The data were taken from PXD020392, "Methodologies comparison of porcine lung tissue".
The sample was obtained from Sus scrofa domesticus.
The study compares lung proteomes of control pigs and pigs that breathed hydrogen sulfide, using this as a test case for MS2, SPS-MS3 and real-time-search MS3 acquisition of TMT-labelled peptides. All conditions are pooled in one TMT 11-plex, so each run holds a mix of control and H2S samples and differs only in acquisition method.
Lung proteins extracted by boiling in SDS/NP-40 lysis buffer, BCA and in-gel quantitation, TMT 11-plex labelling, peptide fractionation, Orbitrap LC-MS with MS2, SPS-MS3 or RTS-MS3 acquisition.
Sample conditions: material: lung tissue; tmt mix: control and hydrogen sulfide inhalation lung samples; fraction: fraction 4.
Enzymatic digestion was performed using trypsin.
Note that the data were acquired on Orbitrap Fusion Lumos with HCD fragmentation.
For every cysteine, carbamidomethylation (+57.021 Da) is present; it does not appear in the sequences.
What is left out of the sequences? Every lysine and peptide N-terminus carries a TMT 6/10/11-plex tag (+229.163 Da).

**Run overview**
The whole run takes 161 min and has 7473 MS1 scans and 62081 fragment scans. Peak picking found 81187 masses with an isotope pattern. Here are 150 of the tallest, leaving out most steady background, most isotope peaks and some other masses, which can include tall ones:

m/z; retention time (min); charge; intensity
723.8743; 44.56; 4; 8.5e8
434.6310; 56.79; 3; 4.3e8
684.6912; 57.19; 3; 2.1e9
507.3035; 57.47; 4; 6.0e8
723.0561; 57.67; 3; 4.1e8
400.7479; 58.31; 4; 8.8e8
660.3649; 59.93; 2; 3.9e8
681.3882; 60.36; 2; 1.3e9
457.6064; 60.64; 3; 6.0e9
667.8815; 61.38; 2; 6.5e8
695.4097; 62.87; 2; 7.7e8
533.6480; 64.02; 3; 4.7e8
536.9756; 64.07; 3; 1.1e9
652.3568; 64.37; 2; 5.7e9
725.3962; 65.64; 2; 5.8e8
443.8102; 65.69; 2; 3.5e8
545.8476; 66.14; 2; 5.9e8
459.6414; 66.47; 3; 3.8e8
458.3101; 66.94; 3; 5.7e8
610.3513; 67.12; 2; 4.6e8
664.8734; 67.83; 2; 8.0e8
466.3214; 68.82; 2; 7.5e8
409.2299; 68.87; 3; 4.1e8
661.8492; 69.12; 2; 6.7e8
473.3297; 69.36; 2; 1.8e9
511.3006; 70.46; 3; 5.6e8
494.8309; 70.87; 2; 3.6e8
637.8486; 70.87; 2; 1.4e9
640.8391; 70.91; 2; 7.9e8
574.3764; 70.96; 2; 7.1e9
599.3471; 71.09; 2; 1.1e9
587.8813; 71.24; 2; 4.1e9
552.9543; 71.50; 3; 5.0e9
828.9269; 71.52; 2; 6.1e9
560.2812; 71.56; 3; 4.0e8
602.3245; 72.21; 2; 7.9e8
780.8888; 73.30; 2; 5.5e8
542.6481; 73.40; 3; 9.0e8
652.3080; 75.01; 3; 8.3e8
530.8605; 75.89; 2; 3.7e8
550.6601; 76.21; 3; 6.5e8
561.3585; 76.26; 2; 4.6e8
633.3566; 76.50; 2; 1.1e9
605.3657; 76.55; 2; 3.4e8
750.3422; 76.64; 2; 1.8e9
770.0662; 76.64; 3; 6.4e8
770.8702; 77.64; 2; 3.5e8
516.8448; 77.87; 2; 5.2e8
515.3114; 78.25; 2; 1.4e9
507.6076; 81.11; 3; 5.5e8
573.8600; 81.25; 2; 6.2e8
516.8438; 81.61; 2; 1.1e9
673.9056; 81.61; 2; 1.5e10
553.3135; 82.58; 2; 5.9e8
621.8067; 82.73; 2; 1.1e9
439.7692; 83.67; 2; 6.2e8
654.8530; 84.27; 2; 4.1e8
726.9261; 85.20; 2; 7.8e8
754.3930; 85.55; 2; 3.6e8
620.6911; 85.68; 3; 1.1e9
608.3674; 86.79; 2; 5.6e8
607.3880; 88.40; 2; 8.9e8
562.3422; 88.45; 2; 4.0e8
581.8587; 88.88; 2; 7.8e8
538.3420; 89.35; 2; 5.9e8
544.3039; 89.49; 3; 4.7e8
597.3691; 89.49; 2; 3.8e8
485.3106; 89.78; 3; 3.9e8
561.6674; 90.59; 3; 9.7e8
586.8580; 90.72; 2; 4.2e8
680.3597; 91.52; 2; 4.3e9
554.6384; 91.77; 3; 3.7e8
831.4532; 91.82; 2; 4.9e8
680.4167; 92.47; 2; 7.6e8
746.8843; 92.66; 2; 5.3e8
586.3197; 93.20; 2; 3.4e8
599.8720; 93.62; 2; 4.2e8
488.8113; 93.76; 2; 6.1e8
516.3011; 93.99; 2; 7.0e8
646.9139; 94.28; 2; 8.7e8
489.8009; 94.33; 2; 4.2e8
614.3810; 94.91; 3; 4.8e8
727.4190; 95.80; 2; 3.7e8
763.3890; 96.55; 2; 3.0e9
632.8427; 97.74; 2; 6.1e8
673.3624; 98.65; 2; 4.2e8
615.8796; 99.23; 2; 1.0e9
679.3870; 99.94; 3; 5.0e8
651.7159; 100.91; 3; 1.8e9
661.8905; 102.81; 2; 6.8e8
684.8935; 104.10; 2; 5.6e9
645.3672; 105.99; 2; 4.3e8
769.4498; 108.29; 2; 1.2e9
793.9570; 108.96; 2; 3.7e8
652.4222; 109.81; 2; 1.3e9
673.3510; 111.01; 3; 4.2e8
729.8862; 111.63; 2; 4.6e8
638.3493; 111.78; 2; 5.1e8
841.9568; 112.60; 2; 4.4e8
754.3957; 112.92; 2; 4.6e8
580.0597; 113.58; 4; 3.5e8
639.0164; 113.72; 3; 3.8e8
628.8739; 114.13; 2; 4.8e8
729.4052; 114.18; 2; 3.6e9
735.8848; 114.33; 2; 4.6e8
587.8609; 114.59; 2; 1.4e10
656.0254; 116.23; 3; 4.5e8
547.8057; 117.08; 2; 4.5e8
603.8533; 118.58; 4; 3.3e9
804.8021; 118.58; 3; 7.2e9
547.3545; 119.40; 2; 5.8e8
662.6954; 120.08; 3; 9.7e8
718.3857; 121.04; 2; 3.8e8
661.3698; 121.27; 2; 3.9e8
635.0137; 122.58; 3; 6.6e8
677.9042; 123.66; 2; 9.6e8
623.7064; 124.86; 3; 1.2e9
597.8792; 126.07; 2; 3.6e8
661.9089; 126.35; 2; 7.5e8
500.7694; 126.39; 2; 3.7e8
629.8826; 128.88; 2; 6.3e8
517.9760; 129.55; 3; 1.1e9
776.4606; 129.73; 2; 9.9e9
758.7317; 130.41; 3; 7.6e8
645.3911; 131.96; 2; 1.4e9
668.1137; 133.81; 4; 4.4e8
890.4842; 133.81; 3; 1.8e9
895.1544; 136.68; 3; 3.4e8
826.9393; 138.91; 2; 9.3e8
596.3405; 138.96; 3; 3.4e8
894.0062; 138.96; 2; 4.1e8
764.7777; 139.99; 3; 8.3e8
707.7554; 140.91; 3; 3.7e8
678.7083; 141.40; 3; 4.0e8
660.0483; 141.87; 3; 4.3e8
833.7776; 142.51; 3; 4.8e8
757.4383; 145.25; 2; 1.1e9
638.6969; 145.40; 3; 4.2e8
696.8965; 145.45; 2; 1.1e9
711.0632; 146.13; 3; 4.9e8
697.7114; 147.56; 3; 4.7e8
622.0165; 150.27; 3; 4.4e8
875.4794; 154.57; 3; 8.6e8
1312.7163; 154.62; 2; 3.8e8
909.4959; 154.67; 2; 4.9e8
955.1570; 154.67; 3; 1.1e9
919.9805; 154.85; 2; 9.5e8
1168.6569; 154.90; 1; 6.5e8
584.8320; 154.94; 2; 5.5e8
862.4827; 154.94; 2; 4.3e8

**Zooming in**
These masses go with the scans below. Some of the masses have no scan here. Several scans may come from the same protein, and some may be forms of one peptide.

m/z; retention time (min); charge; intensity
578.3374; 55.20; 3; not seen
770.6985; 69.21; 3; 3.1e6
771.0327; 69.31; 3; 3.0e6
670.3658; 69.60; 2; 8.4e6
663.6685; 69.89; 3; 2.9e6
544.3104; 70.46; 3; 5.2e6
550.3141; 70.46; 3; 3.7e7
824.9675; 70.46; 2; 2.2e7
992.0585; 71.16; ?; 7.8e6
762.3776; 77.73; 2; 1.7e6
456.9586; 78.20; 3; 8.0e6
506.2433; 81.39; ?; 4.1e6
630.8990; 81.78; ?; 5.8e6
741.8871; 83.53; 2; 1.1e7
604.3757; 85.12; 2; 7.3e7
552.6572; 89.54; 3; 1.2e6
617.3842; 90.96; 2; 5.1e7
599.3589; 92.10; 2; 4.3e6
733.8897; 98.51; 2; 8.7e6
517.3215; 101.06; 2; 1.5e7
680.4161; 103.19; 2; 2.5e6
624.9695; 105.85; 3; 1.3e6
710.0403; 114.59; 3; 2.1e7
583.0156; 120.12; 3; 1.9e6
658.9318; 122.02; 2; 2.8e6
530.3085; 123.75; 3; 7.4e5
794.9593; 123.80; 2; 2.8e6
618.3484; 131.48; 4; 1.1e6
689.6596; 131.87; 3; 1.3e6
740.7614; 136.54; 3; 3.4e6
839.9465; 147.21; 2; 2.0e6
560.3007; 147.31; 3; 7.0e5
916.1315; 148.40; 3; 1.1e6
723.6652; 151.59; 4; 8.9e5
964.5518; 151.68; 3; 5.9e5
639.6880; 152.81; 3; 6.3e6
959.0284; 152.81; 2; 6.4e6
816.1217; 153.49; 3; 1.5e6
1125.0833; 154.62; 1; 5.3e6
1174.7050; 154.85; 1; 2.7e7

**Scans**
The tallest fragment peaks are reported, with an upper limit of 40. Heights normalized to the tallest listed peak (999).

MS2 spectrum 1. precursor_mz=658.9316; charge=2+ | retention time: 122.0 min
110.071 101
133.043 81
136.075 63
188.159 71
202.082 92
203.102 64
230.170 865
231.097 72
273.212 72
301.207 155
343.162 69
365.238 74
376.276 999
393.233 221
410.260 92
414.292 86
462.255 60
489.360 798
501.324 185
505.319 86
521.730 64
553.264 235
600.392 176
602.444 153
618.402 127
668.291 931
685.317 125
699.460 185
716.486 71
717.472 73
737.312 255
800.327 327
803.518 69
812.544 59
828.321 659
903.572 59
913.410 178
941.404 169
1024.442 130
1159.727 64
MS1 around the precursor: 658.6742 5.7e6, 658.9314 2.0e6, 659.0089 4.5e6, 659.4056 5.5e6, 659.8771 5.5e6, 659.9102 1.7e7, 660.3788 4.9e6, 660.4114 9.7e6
Possible peptides:
- ALSVVLEK [0.99]
From: HBS1-like protein (HBS1L, A0A8D0QZL0)
Explained peaks: 230.170: cleaved tag; 273.212: a1; 301.207: b1; 376.276: y1; 414.292: b2; 501.324: b3; 505.319: y2; 600.392: b4; 618.402: y3; 699.460: b5; 717.472: y4; 812.544: b6; 903.572: y6
Looks chimeric with: YCDCLTESNLIK (3+), giving 489.360: y2; 553.264: b2; 602.444: y3; 668.291: b3; 716.486: y4; 803.518: y5; 828.321: b4; 941.404: b5

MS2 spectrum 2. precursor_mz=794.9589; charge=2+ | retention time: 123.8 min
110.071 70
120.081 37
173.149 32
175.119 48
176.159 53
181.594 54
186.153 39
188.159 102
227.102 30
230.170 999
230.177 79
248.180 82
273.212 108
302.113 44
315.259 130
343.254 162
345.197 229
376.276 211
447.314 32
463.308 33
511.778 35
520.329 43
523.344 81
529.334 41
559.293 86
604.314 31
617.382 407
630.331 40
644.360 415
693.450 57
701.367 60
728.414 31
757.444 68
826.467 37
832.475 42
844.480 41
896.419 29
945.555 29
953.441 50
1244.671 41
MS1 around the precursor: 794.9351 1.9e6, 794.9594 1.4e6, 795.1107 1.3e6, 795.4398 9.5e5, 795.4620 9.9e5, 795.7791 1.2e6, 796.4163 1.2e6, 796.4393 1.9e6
Possible peptides:
- IWDISQPGSK [0.99]
From: TLE family member 3, transcriptional corepressor (TLE3, A0A4X1T3K1)
Explained peaks: 230.170: cleaved tag; 315.259: a1; 343.254: b1; 376.276: y1; 463.308: y2; 520.329: y3; 529.334: b2; 617.382: y4; 644.360: b3; 728.414: y5-NH3; 757.444: b4; 826.467: b5-H2O; 832.475: y6; 844.480: b5; 945.555: y7

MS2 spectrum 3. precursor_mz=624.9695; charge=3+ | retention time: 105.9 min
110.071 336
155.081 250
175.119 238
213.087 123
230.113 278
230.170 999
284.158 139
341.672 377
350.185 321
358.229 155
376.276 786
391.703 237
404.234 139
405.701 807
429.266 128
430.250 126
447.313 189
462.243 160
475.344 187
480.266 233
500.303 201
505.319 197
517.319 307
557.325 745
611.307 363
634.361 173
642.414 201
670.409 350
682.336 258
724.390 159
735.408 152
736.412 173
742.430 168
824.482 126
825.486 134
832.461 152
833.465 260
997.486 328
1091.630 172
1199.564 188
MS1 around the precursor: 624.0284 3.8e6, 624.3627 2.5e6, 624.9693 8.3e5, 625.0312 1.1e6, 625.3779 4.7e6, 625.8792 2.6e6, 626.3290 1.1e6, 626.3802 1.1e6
Possible peptides:
- SYMISADMAHAVHPN [0.85]
From: Aspartyl aminopeptidase (DNPEP, A0A8D2C657)
Explained peaks: 110.071: immonium H; 213.087: y2-NH3; 230.113: y2; 230.170: cleaved tag; 480.266: b2; 611.307: b3; 724.390: b4; 997.486: b7; 1199.564: b9

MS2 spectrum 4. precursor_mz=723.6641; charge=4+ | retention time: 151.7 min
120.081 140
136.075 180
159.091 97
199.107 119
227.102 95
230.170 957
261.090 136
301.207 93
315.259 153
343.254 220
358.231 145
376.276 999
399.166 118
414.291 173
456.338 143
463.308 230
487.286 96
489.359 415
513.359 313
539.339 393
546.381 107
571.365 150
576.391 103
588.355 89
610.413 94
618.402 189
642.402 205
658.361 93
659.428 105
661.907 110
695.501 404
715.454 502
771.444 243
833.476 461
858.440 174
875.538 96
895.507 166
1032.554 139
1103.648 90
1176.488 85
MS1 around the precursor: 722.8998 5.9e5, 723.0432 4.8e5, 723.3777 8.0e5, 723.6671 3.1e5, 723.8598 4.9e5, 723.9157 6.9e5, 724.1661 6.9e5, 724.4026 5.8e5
Possible peptides:
- ALVEEPPKVEDPWDLPELK [0.99]
From: Sodium-dependent phosphate transport protein 2B (A0A8D1W0N8)
Explained peaks: 159.091: immonium W; 199.107: EP-CO internal; 227.102: EP internal; 230.170: cleaved tag; 301.207: b1; 358.231: y4++; 376.276: y1; 399.166: DPW internal; 414.291: b2; 489.359: y2; 513.359: b3; 618.402: y3; 642.402: b4; 661.907: b8++; 715.454: y4; 771.444: b5; 833.476: b11++; 895.507: PPKVED internal; 1032.554: b14++

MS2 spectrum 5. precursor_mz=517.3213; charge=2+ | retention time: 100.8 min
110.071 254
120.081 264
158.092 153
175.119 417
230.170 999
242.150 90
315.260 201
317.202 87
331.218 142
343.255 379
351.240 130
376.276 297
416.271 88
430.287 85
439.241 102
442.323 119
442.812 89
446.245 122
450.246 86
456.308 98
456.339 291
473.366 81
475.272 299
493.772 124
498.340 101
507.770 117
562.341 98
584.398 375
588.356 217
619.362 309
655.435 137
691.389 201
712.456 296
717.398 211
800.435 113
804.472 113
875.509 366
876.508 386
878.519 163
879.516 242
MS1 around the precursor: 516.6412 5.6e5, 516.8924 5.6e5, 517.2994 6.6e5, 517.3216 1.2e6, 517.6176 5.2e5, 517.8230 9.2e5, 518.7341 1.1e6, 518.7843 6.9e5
Possible peptides:
- LLQAGFR [0.99]
From: Aspartyl aminopeptidase (DNPEP, A0A8D2C657)
Explained peaks: 120.081: immonium F; 158.092: y1-NH3; 175.119: y1; 230.170: cleaved tag; 315.260: a1; 343.255: b1; 450.246: y4; 456.339: b2; 584.398: b3; 655.435: b4; 691.389: y6; 712.456: b5

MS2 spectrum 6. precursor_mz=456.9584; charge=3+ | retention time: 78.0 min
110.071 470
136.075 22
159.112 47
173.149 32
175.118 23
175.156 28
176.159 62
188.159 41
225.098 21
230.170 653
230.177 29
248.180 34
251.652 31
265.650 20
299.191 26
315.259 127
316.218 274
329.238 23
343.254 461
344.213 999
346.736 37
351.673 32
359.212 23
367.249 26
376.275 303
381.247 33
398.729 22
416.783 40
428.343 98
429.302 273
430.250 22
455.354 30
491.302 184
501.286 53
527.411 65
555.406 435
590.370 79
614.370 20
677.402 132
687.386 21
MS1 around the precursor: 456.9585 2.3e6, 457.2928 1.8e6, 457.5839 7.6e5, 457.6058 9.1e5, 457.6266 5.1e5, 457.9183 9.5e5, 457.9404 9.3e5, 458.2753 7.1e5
Possible peptides:
- LIVHSVDK [0.99]
From: Apolipoprotein E (A0A8D0NI87)
Explained peaks: 110.071: immonium H; 225.098: HS internal; 230.170: cleaved tag; 315.259: a1; 343.254: b1; 346.736: b4++; 376.275: y1; 381.247: b5-H2O++; 398.729: y5-H2O++; 428.343: a2; 491.302: y2; 527.411: a3; 555.406: b3; 590.370: y3; 677.402: y4

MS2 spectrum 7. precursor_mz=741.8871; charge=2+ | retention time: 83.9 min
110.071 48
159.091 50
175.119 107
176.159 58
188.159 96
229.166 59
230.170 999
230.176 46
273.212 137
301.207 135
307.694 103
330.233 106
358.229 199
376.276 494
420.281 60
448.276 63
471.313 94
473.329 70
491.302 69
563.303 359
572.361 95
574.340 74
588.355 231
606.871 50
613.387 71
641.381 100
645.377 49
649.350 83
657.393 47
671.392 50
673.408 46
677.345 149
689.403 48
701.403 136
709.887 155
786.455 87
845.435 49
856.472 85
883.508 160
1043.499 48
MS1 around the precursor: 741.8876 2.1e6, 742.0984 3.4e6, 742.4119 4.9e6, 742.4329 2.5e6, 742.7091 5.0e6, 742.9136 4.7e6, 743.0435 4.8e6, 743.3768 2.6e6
Possible peptides:
- AFDNPAM[Oxidation]DK [0.99]
From: Sodium-dependent phosphate transport protein 2B (A0A8D1W0N8)
Explained peaks: 230.170: cleaved tag; 273.212: a1; 301.207: b1; 376.276: y1; 420.281: a2; 448.276: b2; 491.302: y2; 563.303: b3; 574.340: y3-CH4SO; 645.377: y4-CH4SO; 649.350: a4; 677.345: b4; 709.887: precursor-CH4SO++; 845.435: b6; 856.472: y6-CH4SO; 1043.499: b8-CH4SO

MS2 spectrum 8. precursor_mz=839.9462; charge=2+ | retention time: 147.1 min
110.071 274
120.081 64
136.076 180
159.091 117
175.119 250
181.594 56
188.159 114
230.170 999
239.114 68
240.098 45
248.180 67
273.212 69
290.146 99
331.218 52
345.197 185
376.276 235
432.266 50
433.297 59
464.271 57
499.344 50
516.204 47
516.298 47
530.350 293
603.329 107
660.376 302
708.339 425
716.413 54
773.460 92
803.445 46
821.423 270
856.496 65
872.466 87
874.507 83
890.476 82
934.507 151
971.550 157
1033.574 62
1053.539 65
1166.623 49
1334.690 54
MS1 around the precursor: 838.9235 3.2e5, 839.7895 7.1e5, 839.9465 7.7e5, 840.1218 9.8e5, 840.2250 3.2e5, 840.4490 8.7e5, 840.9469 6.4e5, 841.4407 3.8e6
Possible peptides:
- DFTDLIVINEDR [0.99]
From: Ribosome production factor 1 (RPF1, A0A8D0JHJ0)
Explained peaks: 120.081: immonium F; 175.119: y1; 230.170: cleaved tag; 290.146: y2; 345.197: b1; 464.271: a2; 516.204: y4-NH3; 708.339: b4; 821.423: b5; 934.507: b6; 971.550: y8; 1033.574: b7; 1334.690: y11

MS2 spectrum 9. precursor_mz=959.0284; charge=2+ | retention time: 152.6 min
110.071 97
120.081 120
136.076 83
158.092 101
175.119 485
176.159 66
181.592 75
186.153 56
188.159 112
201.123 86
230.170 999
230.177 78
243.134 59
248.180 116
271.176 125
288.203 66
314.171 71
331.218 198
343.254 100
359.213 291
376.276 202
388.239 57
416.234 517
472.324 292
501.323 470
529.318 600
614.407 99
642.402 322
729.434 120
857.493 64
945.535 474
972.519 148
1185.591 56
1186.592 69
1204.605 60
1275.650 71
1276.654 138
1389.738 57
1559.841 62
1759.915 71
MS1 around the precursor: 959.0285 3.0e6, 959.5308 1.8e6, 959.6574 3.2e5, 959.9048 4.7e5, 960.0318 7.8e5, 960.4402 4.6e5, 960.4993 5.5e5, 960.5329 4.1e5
Possible peptides:
- EGLISQDGSSLEALLR [0.99]
From: Double PHD fingers 2 (DPF2, A0A8D0VT67)
Explained peaks: 158.092: y1-NH3; 175.119: y1; 201.123: IS internal; 230.170: cleaved tag; 243.134: LE internal; 271.176: y2-NH3; 288.203: y2; 314.171: LEA internal; 331.218: a1; 359.213: b1; 388.239: a2; 416.234: b2; 472.324: y4; 501.323: a3; 529.318: b3; 614.407: a4; 642.402: b4; 729.434: b5; 857.493: b6; 945.535: y9; 972.519: b7; 1185.591: b10-H2O; 1186.592: b10-H2O isotope; 1275.650: y12

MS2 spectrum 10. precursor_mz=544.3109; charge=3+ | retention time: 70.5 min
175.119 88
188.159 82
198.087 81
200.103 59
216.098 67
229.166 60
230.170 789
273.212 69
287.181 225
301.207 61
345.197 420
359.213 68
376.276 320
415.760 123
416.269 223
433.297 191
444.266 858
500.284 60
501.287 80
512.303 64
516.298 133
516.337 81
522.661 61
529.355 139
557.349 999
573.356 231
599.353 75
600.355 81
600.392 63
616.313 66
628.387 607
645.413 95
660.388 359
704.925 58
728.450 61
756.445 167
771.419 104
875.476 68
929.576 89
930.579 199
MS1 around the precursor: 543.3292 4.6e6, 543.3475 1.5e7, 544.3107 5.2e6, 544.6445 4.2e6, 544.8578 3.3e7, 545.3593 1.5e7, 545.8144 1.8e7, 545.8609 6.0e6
Possible peptides:
- DVIAQSQSGT[Dehydrated]GK [0.85]
From: Eukaryotic initiation factor 4A-III (EIF4A3, A6M931)
Explained peaks: 198.087: GT[Dehydrated]G internal; 200.103: AQ internal; 216.098: QS internal; 230.170: cleaved tag; 287.181: y4++; 345.197: b1; 376.276: y1; 416.269: a2; 433.297: y2; 444.266: b2; 516.337: y3; 529.355: a3; 557.349: b3; 573.356: y4; 600.392: a4; 628.387: b4; 660.388: y5; 728.450: a5; 756.445: b5; 771.419: y6-NH3; 875.476: y7

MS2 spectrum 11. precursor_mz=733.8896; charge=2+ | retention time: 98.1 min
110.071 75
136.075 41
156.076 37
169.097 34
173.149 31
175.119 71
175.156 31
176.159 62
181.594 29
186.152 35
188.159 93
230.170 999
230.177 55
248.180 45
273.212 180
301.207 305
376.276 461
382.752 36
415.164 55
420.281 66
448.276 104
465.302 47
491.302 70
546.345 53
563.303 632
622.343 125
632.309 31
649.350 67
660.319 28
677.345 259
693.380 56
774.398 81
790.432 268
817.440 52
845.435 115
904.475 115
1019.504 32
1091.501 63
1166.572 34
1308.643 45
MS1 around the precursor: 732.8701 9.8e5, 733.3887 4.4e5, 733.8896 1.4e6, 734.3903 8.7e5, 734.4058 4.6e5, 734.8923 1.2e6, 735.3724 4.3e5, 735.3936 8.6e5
Against scan 7, this peptide measures about 16.00 Da lighter. Recurring here: scan 7's b1, b2, b3, b4, b6, y1 and y2.
Possible peptides:
- AFDNPAMDK [0.99]
From: Sodium-dependent phosphate transport protein 2B (A0A8D1W0N8)
Explained peaks: 169.097: PA internal; 230.170: cleaved tag; 273.212: a1; 301.207: b1; 376.276: y1; 415.164: PAMD internal; 420.281: a2; 448.276: b2; 491.302: y2; 563.303: b3; 622.343: y3; 649.350: a4; 660.319: b4-NH3; 677.345: b4; 693.380: y4; 774.398: b5; 790.432: y5; 817.440: a6; 845.435: b6; 904.475: y6; 1019.504: y7; 1091.501: b8; 1166.572: y8

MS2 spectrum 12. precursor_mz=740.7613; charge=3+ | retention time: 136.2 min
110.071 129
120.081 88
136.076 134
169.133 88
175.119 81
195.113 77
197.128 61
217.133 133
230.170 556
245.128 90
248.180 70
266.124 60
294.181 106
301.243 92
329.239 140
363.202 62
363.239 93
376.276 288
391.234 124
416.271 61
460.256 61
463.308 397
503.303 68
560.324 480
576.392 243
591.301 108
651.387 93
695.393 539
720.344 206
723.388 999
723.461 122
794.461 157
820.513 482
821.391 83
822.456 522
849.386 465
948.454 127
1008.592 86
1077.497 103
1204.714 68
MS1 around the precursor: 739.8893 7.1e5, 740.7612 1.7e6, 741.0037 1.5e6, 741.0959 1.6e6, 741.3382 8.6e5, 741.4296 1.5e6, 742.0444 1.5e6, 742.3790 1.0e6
Possible peptides:
- VSSGYVPPPVSTPFISK [0.99]
From: Zyxin (A0A4X1V078)
Explained peaks: 120.081: immonium F; 136.076: immonium Y; 169.133: VP-CO internal; 195.113: PP internal; 197.128: VP internal; 217.133: PF-CO internal; 230.170: cleaved tag; 245.128: PF internal; 294.181: VPP internal; 301.243: a1; 329.239: b1; 376.276: y1; 391.234: VPPP internal; 416.271: b2; 463.308: y2; 503.303: b3; 560.324: b4; 576.392: y3; 651.387: y10++; 695.393: a5; 723.388: b5; 723.461: y4; 794.461: a6; 820.513: y5; 822.456: b6; 1008.592: y7; 1204.714: y9

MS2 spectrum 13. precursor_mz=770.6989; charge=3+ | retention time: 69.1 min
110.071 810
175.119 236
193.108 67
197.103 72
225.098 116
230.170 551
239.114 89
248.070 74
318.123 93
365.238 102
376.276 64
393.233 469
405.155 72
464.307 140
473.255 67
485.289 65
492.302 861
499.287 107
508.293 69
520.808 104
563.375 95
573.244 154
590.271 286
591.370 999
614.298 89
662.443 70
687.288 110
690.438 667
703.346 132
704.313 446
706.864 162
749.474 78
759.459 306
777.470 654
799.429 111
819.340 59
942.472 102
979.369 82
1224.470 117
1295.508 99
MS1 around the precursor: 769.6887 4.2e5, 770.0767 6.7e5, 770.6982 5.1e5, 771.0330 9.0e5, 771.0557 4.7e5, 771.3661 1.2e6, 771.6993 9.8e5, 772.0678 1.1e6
Possible peptides:
- YVVVSHTAGSTCDNPASCR [0.99]
From: Peptidoglycan-recognition protein (A0A4X1W2B2)
Explained peaks: 110.071: immonium H; 175.119: y1; 197.103: SH-CO internal; 225.098: SH internal; 230.170: cleaved tag; 239.114: HT internal; 248.070: SC internal; 318.123: y2-NH3; 365.238: a1; 393.233: b1; 405.155: y3-NH3; 464.307: a2; 492.302: b2; 499.287: b7-H2O++; 508.293: b7++; 563.375: a3; 573.244: y5-NH3; 590.271: y5; 591.370: b3; 662.443: a4; 687.288: y6-NH3; 690.438: b4; 704.313: y6; 749.474: a5; 759.459: b5-H2O; 777.470: b5; 819.340: y7; 979.369: y8; 1224.470: y11; 1295.508: y12

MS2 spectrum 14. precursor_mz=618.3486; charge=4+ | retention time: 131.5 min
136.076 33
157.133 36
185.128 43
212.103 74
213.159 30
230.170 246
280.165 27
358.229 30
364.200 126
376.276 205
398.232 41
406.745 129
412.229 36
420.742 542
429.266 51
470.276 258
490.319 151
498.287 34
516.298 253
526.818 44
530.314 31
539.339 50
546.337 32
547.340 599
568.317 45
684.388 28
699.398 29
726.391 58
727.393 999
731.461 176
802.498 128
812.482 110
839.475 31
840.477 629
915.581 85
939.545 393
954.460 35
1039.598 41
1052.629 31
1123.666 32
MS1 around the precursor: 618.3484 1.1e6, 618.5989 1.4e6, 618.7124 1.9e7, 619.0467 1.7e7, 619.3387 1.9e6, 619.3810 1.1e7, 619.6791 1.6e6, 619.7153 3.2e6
Possible peptides: unknown
Several fragments fit a peptide of similar m/z: QASPNIVIALAGNK (3+), giving 376.276: y1; 429.266: b2; 490.319: y2; 516.298: b3; 547.340: y3; 727.393: b5; 731.461: y5; 802.498: y6; 840.477: b6; 915.581: y7; 939.545: b7; 1052.629: b8; 1123.666: b9

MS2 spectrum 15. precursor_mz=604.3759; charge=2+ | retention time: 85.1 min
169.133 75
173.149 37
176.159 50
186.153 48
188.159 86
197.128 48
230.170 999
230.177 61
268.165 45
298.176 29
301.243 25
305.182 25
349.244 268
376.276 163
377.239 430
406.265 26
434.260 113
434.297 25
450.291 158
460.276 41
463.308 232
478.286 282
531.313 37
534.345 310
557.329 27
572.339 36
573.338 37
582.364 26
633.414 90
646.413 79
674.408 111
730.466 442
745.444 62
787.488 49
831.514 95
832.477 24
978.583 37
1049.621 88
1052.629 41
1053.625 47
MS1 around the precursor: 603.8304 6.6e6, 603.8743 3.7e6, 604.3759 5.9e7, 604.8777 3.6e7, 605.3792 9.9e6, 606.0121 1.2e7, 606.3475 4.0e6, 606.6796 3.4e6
Possible peptides:
- FTPVASK [0.99]
From: Zyxin (A0A4X1V078)
Explained peaks: 169.133: PV-CO internal; 197.128: PV internal; 230.170: cleaved tag; 268.165: PVA internal; 298.176: TPV internal; 349.244: a1; 376.276: y1; 377.239: b1; 450.291: a2; 460.276: b2-H2O; 463.308: y2; 478.286: b2; 534.345: y3; 557.329: b3-H2O; 633.414: y4; 646.413: a4; 674.408: b4; 730.466: y5; 745.444: b5; 831.514: y6; 832.477: b6

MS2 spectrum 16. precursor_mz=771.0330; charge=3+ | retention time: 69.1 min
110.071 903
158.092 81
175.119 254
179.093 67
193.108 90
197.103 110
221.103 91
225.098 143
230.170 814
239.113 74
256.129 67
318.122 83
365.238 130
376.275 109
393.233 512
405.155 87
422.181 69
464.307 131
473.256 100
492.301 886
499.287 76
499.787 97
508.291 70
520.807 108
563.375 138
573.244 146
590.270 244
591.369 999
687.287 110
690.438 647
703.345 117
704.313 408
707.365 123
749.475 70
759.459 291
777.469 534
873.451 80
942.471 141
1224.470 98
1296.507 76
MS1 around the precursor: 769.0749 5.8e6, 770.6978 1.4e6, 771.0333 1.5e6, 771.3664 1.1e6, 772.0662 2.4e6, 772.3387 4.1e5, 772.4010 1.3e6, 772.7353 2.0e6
Possible peptides:
- YVVVSHTAGSTCDNPASCR with an M+1 precursor [0.99]
From: Peptidoglycan-recognition protein (A0A4X1W2B2)
Explained peaks: 110.071: immonium H; 158.092: y1-NH3; 175.119: y1; 197.103: SH-CO internal; 221.103: HT-H2O internal; 225.098: SH internal; 230.170: cleaved tag; 239.113: HT internal; 256.129: PAS internal; 318.122: y2-NH3; 365.238: a1; 393.233: b1; 405.155: y3-NH3; 422.181: y3; 464.307: a2; 492.301: b2; 499.287: b7-H2O++; 499.787: b7-H2O++ isotope; 508.291: b7++; 563.375: a3; 573.244: y5-NH3; 590.270: y5; 591.369: b3; 687.287: y6-NH3; 690.438: b4; 704.313: y6; 749.475: a5; 759.459: b5-H2O; 777.469: b5; 1224.470: y11

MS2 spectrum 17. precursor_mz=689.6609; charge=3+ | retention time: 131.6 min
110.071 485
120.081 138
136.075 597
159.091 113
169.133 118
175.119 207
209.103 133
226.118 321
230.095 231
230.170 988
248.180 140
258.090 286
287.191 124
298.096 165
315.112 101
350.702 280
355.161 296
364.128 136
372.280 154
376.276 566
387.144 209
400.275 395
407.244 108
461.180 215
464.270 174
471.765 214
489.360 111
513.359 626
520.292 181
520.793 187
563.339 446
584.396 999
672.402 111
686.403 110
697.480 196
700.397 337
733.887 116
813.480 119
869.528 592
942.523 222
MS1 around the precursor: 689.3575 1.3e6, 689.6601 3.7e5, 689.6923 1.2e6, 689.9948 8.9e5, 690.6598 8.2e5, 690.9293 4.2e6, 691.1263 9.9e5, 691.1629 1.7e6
Possible peptides:
- GLLALGDYM[Oxidation]NVQCHAC [0.80]
From: Eukaryotic initiation factor 4A-III (EIF4A3, A6M931), if the peptide is right
Explained peaks: 110.071: immonium H; 136.075: immonium Y; 230.170: cleaved tag; 287.191: b1; 372.280: a2; 387.144: y3; 400.275: b2; 513.359: b3; 584.396: b4; 697.480: b5; 869.528: b7

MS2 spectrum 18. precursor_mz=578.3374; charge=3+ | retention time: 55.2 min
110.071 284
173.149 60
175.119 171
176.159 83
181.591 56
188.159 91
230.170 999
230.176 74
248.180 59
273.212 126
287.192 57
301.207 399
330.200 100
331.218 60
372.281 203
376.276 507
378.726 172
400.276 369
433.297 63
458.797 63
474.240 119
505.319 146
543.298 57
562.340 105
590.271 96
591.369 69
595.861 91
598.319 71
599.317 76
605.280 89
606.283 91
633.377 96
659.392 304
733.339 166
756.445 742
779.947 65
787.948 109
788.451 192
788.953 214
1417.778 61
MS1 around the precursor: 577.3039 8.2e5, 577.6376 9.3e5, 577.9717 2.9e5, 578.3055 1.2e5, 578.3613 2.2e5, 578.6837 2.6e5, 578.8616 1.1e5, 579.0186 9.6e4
Possible peptides:
- TKVEEQGSQLR [0.70]
From: Apolipoprotein E (A0A8D0NI87), if the peptide is right
Explained peaks: 175.119: y1; 230.170: cleaved tag; 331.218: b1; 458.797: b4++; 543.298: y5-NH3; 779.947: b10++

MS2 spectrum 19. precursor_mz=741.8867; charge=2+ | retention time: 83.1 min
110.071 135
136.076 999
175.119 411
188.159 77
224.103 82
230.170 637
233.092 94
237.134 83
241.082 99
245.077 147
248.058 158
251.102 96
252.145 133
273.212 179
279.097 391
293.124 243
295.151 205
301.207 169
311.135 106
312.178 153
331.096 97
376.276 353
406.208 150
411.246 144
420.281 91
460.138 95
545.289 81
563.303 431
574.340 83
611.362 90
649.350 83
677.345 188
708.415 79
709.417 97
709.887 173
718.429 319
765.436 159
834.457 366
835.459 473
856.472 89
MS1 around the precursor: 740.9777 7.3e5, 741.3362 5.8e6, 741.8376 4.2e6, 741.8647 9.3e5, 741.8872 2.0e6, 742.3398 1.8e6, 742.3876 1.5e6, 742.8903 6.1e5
The same precursor as scan 7. The peaks in common include scan 7's b1, b3, b4 and y1.
Possible peptides:
- AFDNPAM[Oxidation]DK [0.99]
From: Sodium-dependent phosphate transport protein 2B (A0A8D1W0N8)
Explained peaks: 230.170: cleaved tag; 273.212: a1; 301.207: b1; 376.276: y1; 420.281: a2; 545.289: b3-H2O; 563.303: b3; 574.340: y3-CH4SO; 649.350: a4; 677.345: b4; 709.887: precursor-CH4SO++; 856.472: y6-CH4SO

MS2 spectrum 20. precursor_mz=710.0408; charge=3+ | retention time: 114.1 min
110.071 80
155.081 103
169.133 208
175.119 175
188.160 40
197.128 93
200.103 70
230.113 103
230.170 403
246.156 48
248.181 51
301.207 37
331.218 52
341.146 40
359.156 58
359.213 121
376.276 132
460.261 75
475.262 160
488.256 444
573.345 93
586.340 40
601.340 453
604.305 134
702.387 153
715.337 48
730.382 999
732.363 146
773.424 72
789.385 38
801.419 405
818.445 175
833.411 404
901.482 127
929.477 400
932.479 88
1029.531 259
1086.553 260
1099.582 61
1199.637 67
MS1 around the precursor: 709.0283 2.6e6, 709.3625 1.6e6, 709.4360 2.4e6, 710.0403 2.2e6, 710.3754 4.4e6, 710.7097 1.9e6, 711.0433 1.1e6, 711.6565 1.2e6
Possible peptides:
- EELEAQLGPVTQETQAR [0.99]
From: Apolipoprotein E (A0A8D0NI87)
Explained peaks: 155.081: GP internal; 169.133: PV-CO internal; 175.119: y1; 197.128: PV internal; 200.103: AQ internal; 230.113: TQ internal; 230.170: cleaved tag; 246.156: y2; 331.218: a1; 341.146: TQE-H2O internal; 359.156: TQE internal; 359.213: b1; 460.261: a2; 475.262: y4; 488.256: b2; 573.345: a3; 601.340: b3; 604.305: y5; 702.387: a4; 715.337: y6-NH3; 730.382: b4; 732.363: y6; 773.424: a5; 801.419: b5; 833.411: y7; 901.482: a6; 929.477: b6; 932.479: y8; 1029.531: y9; 1086.553: y10; 1099.582: b8; 1199.637: y11

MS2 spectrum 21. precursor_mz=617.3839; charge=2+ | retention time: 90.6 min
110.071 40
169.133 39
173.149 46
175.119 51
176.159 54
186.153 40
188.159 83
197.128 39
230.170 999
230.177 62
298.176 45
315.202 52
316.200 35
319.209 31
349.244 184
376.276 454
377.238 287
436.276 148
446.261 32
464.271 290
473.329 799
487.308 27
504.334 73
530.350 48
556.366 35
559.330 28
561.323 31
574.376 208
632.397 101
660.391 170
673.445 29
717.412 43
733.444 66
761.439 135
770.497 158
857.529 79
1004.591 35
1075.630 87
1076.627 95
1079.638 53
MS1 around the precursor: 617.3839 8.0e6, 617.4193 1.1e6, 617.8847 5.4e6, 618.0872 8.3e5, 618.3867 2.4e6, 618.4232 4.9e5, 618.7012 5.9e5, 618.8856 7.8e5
Possible peptides:
- FSPVTPK [0.99]
From: Zyxin (A0A4X1V078)
Explained peaks: 169.133: PV-CO internal; 197.128: PV internal; 230.170: cleaved tag; 298.176: PVT internal; 349.244: a1; 376.276: y1; 377.238: b1; 436.276: a2; 446.261: b2-H2O; 464.271: b2; 473.329: y2; 556.366: y3-H2O; 561.323: b3; 574.376: y3; 632.397: a4; 660.391: b4; 673.445: y4; 733.444: a5; 761.439: b5; 770.497: y5; 857.529: y6

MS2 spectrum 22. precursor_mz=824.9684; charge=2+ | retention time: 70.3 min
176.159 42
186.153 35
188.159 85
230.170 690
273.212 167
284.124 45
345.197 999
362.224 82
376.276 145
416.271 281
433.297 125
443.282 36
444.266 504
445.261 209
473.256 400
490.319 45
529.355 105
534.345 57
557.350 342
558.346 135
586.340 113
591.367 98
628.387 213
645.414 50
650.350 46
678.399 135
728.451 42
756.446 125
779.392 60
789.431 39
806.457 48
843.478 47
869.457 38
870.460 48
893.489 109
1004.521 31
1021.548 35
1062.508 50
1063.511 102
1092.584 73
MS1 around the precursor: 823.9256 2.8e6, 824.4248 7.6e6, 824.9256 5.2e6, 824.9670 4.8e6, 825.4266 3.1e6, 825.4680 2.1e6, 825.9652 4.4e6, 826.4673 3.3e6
Relative to scan 10, this peptide measures about 18.01 Da heavier. The peaks in common include that scan's b1, b2, b3, b4, b5, y1 and y2. Shifted by that mass: that scan's y3 to 534.345, y4 to 591.367, y5 to 678.399, y7 to 893.489.
Possible peptides:
- DVIAQSQSGTGK [0.99]
From: Eukaryotic initiation factor 4A-III (EIF4A3, A6M931)
Explained peaks: 230.170: cleaved tag; 345.197: b1; 376.276: y1; 416.271: a2; 433.297: y2; 444.266: b2; 529.355: a3; 534.345: y3; 557.350: b3; 591.367: y4; 628.387: b4; 678.399: y5; 728.451: a5; 756.446: b5; 789.431: y6-NH3; 806.457: y6; 843.478: b6; 893.489: y7; 1004.521: y8-NH3; 1021.548: y8; 1092.584: y9
Looks chimeric with: DQLPADECNK (2+), giving 473.256: b2; 490.319: y2; 586.340: b3; 650.350: y3; 779.392: y4; 869.457: b6; 1062.508: y7

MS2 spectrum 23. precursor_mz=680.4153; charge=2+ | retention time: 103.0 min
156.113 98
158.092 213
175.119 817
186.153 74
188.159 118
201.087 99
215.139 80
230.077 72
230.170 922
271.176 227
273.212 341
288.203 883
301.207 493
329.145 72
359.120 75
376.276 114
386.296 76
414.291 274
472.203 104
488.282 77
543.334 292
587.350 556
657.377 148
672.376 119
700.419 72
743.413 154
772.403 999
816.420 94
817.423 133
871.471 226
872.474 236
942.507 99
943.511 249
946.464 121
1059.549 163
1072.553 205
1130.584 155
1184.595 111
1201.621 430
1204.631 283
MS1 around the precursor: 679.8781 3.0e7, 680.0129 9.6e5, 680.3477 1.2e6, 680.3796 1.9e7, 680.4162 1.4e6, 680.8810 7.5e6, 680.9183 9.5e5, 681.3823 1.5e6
Possible peptides:
- DIGEVQIK [0.45]
- AITARSARQR with an M+1 precursor [0.15]
Different peptides fit this precursor.
From: Leucine-rich repeat serine/threonine-protein kinase 2 (LRRK2, A0A8D0YYY7), if the peptide is right
Explained peaks (top candidate): 230.170: cleaved tag; 376.276: y1; 743.413: b5; 871.471: b6; 872.474: b6 isotope
Looks chimeric with: ALENDVAELR (2+), giving 175.119: y1; 288.203: y2; 414.291: b2; 488.282: y4; 543.334: b3; 587.350: y5; 657.377: b4; 772.403: b5; 816.420: y7; 942.507: b7

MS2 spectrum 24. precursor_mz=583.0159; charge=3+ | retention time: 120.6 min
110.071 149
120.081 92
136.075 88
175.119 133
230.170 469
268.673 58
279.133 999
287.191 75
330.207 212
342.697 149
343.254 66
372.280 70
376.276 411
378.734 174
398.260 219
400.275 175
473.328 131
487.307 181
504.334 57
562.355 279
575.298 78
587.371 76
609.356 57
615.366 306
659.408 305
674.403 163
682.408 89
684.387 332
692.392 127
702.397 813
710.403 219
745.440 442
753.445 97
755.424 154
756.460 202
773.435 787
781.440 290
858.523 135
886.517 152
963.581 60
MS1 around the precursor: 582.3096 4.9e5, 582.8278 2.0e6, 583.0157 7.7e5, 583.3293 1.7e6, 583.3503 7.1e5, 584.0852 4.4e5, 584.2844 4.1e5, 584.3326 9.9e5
Possible peptides:
- PAPGGTAPLPPWK [0.99]
From: Zyxin (A0A4X1V078)
Explained peaks: 230.170: cleaved tag; 330.207: y3++; 376.276: y1; 378.734: y4++; 398.260: b2; 562.355: y2; 609.356: b5; 659.408: y3; 682.408: a6; 692.392: b6-H2O; 702.397: y12-NH3++; 710.403: b6; 753.445: a7; 756.460: y4; 781.440: b7

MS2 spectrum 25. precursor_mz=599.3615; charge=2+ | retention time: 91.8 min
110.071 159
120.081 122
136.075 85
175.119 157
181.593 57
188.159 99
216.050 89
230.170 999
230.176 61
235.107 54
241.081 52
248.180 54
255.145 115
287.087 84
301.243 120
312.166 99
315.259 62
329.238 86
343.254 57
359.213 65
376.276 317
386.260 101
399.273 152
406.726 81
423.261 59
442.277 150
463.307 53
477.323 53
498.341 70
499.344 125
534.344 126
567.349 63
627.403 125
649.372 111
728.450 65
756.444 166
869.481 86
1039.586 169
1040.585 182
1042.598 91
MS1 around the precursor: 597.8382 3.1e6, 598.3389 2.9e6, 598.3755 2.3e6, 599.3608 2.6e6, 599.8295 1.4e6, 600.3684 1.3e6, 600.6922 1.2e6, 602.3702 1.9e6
Possible peptides:
- VGIQELGPR [0.99]
From: Ribosome production factor 1 (RPF1, A0A8D0JHJ0)
Explained peaks: 175.119: y1; 230.170: cleaved tag; 255.145: y2-NH3; 301.243: a1; 312.166: y3-NH3; 329.238: b1; 386.260: b2; 442.277: y4; 499.344: b3; 627.403: b4; 728.450: a5; 756.444: b5; 869.481: y8

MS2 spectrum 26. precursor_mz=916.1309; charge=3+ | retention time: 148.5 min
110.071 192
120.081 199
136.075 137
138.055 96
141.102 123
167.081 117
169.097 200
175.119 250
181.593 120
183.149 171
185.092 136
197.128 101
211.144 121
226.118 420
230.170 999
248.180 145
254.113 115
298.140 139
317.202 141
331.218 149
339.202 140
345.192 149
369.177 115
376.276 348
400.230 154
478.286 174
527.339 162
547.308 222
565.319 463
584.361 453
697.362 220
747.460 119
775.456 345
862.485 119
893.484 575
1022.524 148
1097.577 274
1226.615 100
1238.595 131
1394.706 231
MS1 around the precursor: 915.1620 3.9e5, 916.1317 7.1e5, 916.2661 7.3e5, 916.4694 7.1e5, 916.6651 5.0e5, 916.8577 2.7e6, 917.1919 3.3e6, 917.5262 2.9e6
Possible peptides:
- TFSPISCSELPAGFEPVPAEAGPR with an M+1 precursor [0.99]
From: Calmodulin regulated spectrin associated protein 1 (CAMSAP1, A0A8D1K8H0)
Explained peaks: 120.081: immonium F; 175.119: y1; 226.118: PAG internal; 230.170: cleaved tag; 298.140: PAE internal; 331.218: b1; 339.202: LPAG internal; 369.177: PAEA internal; 400.230: y4; 478.286: b2; 547.308: b3-H2O; 565.319: b3; 697.362: y7; 747.460: a5; 775.456: b5; 862.485: b6; 893.484: y9; 1022.524: b7; 1226.615: y12; 1238.595: b9; 1394.706: y14

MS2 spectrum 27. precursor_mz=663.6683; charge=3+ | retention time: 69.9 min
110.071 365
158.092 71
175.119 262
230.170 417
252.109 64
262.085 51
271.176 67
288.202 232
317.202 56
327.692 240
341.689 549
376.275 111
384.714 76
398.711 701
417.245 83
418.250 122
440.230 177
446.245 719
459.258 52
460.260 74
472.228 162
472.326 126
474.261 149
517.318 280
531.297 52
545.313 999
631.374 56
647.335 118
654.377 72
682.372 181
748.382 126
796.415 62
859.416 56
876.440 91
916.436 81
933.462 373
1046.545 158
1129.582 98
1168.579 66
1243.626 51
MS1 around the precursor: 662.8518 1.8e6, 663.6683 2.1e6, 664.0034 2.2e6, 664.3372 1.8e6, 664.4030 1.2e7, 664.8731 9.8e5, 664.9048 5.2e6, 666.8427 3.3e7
Possible peptides:
- SEVHNM[Oxidation]LGQTTEELR [0.99]
From: Apolipoprotein E (A0A8D0NI87)
Explained peaks: 110.071: immonium H; 158.092: y1-NH3; 175.119: y1; 230.170: cleaved tag; 252.109: HN internal; 262.085: NM[Oxidation] internal; 271.176: y2-NH3; 288.202: y2; 317.202: b1; 341.689: b4++; 398.711: b5++; 417.245: y3; 418.250: a2; 446.245: b2; 472.228: b6++; 517.318: a3; 545.313: b3; 647.335: y5; 654.377: a4; 682.372: b4; 748.382: y6; 796.415: b5; 859.416: y7-NH3; 876.440: y7; 916.436: y8-NH3; 933.462: y8; 1046.545: y9; 1129.582: y10-CH4SO; 1243.626: y11-CH4SO

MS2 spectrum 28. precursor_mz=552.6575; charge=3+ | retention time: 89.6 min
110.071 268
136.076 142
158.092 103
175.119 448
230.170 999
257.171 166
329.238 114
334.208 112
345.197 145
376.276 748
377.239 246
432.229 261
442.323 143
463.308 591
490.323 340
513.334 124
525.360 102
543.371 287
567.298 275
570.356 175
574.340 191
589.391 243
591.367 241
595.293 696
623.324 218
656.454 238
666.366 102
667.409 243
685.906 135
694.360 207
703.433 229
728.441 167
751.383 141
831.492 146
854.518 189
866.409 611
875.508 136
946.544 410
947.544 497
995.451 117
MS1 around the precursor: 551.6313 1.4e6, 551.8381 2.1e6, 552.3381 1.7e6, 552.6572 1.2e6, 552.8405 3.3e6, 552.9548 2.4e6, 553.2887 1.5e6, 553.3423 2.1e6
Possible peptides:
- VITLM[Oxidation]DAPGHK [0.99]
From: HBS1-like protein (HBS1L, A0A8D0QZL0)
Explained peaks: 110.071: immonium H; 230.170: cleaved tag; 257.171: y2++; 329.238: b1; 334.208: y4++; 376.276: y1; 442.323: b2; 513.334: y2; 525.360: b3-H2O; 543.371: b3; 570.356: y3; 656.454: b4; 667.409: y4; 854.518: b6-CH4SO
Looks chimeric with: FIVNQVR (2+), giving 175.119: y1; 490.323: b2; 589.391: b3; 703.433: b4; 728.441: y6; 831.492: b5

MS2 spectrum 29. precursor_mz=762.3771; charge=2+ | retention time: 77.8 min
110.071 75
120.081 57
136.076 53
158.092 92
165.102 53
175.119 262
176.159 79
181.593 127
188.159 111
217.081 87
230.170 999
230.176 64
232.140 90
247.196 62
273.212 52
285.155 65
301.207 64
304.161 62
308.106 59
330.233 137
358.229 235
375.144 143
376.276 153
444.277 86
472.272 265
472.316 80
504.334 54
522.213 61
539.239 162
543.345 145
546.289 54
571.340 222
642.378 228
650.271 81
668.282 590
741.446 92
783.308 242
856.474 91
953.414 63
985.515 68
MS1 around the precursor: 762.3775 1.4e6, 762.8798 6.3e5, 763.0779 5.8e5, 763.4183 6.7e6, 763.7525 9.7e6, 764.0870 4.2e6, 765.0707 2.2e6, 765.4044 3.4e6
Possible peptides:
- QNVAVN[Deamidated]EFCGR [0.99]
From: Zyxin (A0A4X1V078)
Explained peaks: 120.081: immonium F; 158.092: y1-NH3; 175.119: y1; 230.170: cleaved tag; 232.140: y2; 285.155: NVA internal; 308.106: FC internal; 330.233: a1; 358.229: b1; 375.144: y3-NH3; 444.277: a2; 472.272: b2; 522.213: y4-NH3; 539.239: y4; 543.345: a3; 571.340: b3; 642.378: b4; 650.271: y5-H2O; 668.282: y5; 741.446: b5; 783.308: y6; 856.474: b6; 953.414: y8; 985.515: b7

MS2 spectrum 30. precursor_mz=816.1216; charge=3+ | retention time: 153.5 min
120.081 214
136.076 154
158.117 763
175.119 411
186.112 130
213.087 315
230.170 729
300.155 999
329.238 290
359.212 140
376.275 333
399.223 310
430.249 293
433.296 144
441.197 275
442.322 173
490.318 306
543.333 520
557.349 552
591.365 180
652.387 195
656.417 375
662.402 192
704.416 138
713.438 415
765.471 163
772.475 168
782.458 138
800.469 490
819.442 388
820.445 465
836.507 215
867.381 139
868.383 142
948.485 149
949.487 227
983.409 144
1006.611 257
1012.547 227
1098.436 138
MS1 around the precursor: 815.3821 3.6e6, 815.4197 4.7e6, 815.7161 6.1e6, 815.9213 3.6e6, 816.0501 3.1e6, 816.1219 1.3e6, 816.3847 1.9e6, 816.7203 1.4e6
Possible peptides:
- EALLGSPDLDAEGLALVQLHR [0.99]
From: Calmodulin regulated spectrin associated protein 1 (CAMSAP1, A0A8D1K8H0)
Explained peaks: 175.119: y1; 230.170: cleaved tag; 300.155: LDA internal; 359.212: b1; 430.249: b2; 441.197: PDLD internal; 543.333: b3; 652.387: y5; 656.417: b4; 713.438: b5; 765.471: y6; 772.475: a6; 782.458: b6-H2O; 800.469: b6; 836.507: y7; 1006.611: y9; 1012.547: b8
Looks chimeric with: VIDFDENTALDDAEEESFR (3+), giving 442.322: b2; 557.349: b3; 704.416: b4; 819.442: b5; 867.381: y7; 948.485: b6

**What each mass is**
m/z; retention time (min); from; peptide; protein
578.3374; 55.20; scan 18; TKVEEQGSQLR (uncertain); Apolipoprotein E (A0A8D0NI87), if the peptide is right
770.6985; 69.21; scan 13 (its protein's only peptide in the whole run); YVVVSHTAGSTCDNPASCR; Peptidoglycan-recognition protein (A0A4X1W2B2) (rests on one peptide)
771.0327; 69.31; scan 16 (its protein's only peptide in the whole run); YVVVSHTAGSTCDNPASCR with an M+1 precursor; Peptidoglycan-recognition protein (A0A4X1W2B2) (rests on one peptide)
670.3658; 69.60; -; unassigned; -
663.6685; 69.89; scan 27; SEVHNM[Oxidation]LGQTTEELR; Apolipoprotein E (A0A8D0NI87)
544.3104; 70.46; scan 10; DVIAQSQSGT[Dehydrated]GK; EIF4A3
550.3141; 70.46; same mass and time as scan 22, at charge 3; DVIAQSQSGTGK; EIF4A3
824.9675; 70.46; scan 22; DVIAQSQSGTGK; EIF4A3
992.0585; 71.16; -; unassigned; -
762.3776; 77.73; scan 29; QNVAVN[Deamidated]EFCGR; Zyxin (A0A4X1V078)
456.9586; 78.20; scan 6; LIVHSVDK; Apolipoprotein E (A0A8D0NI87)
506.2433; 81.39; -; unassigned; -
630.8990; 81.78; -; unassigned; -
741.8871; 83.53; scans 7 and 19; AFDNPAM[Oxidation]DK; Sodium-dependent phosphate transport protein 2B (A0A8D1W0N8)
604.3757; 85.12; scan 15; FTPVASK; Zyxin (A0A4X1V078)
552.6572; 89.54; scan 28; VITLM[Oxidation]DAPGHK; HBS1L
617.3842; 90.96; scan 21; FSPVTPK; Zyxin (A0A4X1V078)
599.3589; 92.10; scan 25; VGIQELGPR; RPF1
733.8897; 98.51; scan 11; AFDNPAMDK; Sodium-dependent phosphate transport protein 2B (A0A8D1W0N8)
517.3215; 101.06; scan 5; LLQAGFR; DNPEP
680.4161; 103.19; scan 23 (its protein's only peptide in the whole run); DIGEVQIK (only a guess); LRRK2, if the peptide is right (rests on one peptide)
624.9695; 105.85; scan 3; SYMISADMAHAVHPN; DNPEP
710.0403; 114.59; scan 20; EELEAQLGPVTQETQAR; Apolipoprotein E (A0A8D0NI87)
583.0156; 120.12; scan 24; PAPGGTAPLPPWK; Zyxin (A0A4X1V078)
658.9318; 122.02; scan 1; ALSVVLEK; HBS1L
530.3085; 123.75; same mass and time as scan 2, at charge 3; IWDISQPGSK; TLE3
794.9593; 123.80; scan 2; IWDISQPGSK; TLE3
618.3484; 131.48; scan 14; unassigned; -
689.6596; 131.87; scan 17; GLLALGDYM[Oxidation]NVQCHAC (uncertain); EIF4A3, if the peptide is right
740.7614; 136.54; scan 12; VSSGYVPPPVSTPFISK; Zyxin (A0A4X1V078)
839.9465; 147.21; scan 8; DFTDLIVINEDR; RPF1
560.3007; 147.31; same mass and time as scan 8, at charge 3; DFTDLIVINEDR; RPF1
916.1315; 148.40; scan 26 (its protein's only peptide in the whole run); TFSPISCSELPAGFEPVPAEAGPR with an M+1 precursor; CAMSAP1 (rests on one peptide)
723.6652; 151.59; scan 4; ALVEEPPKVEDPWDLPELK; Sodium-dependent phosphate transport protein 2B (A0A8D1W0N8)
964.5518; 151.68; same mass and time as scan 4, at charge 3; ALVEEPPKVEDPWDLPELK; Sodium-dependent phosphate transport protein 2B (A0A8D1W0N8)
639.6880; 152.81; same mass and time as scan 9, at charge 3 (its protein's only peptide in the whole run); EGLISQDGSSLEALLR; DPF2 (rests on one peptide)
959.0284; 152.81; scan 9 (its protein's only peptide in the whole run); EGLISQDGSSLEALLR; DPF2 (rests on one peptide)
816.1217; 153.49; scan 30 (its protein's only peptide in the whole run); EALLGSPDLDAEGLALVQLHR; CAMSAP1 (rests on one peptide)
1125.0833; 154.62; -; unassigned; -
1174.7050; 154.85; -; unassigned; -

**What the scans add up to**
- Scans 1 and 28: 2 peptides of HBS1-like protein (HBS1L, A0A8D0QZL0). These scans cover residues 116-123 and 341-351 of its 686 residues.
- Scans 3 and 5: 2 peptides of Aspartyl aminopeptidase (DNPEP, A0A8D2C657). These scans cover residues 38-44 and 406-420 of its 541 residues.
- Scans 4, 7, 11 and 19: 2 peptides of Sodium-dependent phosphate transport protein 2B (A0A8D1W0N8). These scans cover residues 46-64 and 645-653 of its 671 residues.
- Scans 6, 20 and 27: 3 peptides of Apolipoprotein E (A0A8D0NI87). These scans cover residues 356-363, 643-659 and 687-701 of its 867 residues. Scan 18 may belong here too.
- Scans 8 and 25: 2 peptides of Ribosome production factor 1 (RPF1, A0A8D0JHJ0). These scans cover residues 191-202 and 303-311 of its 349 residues.
- Scans 12, 15, 21, 24 and 29: 5 peptides of Zyxin (A0A4X1V078). These scans cover residues 259-275, 280-292, 355-368 and 465-475 of its 661 residues.
- Scans 26 and 30: 2 peptides of Calmodulin regulated spectrin associated protein 1 (CAMSAP1, A0A8D1K8H0). These scans cover residues 1022-1045 and 1337-1357 of its 1968 residues.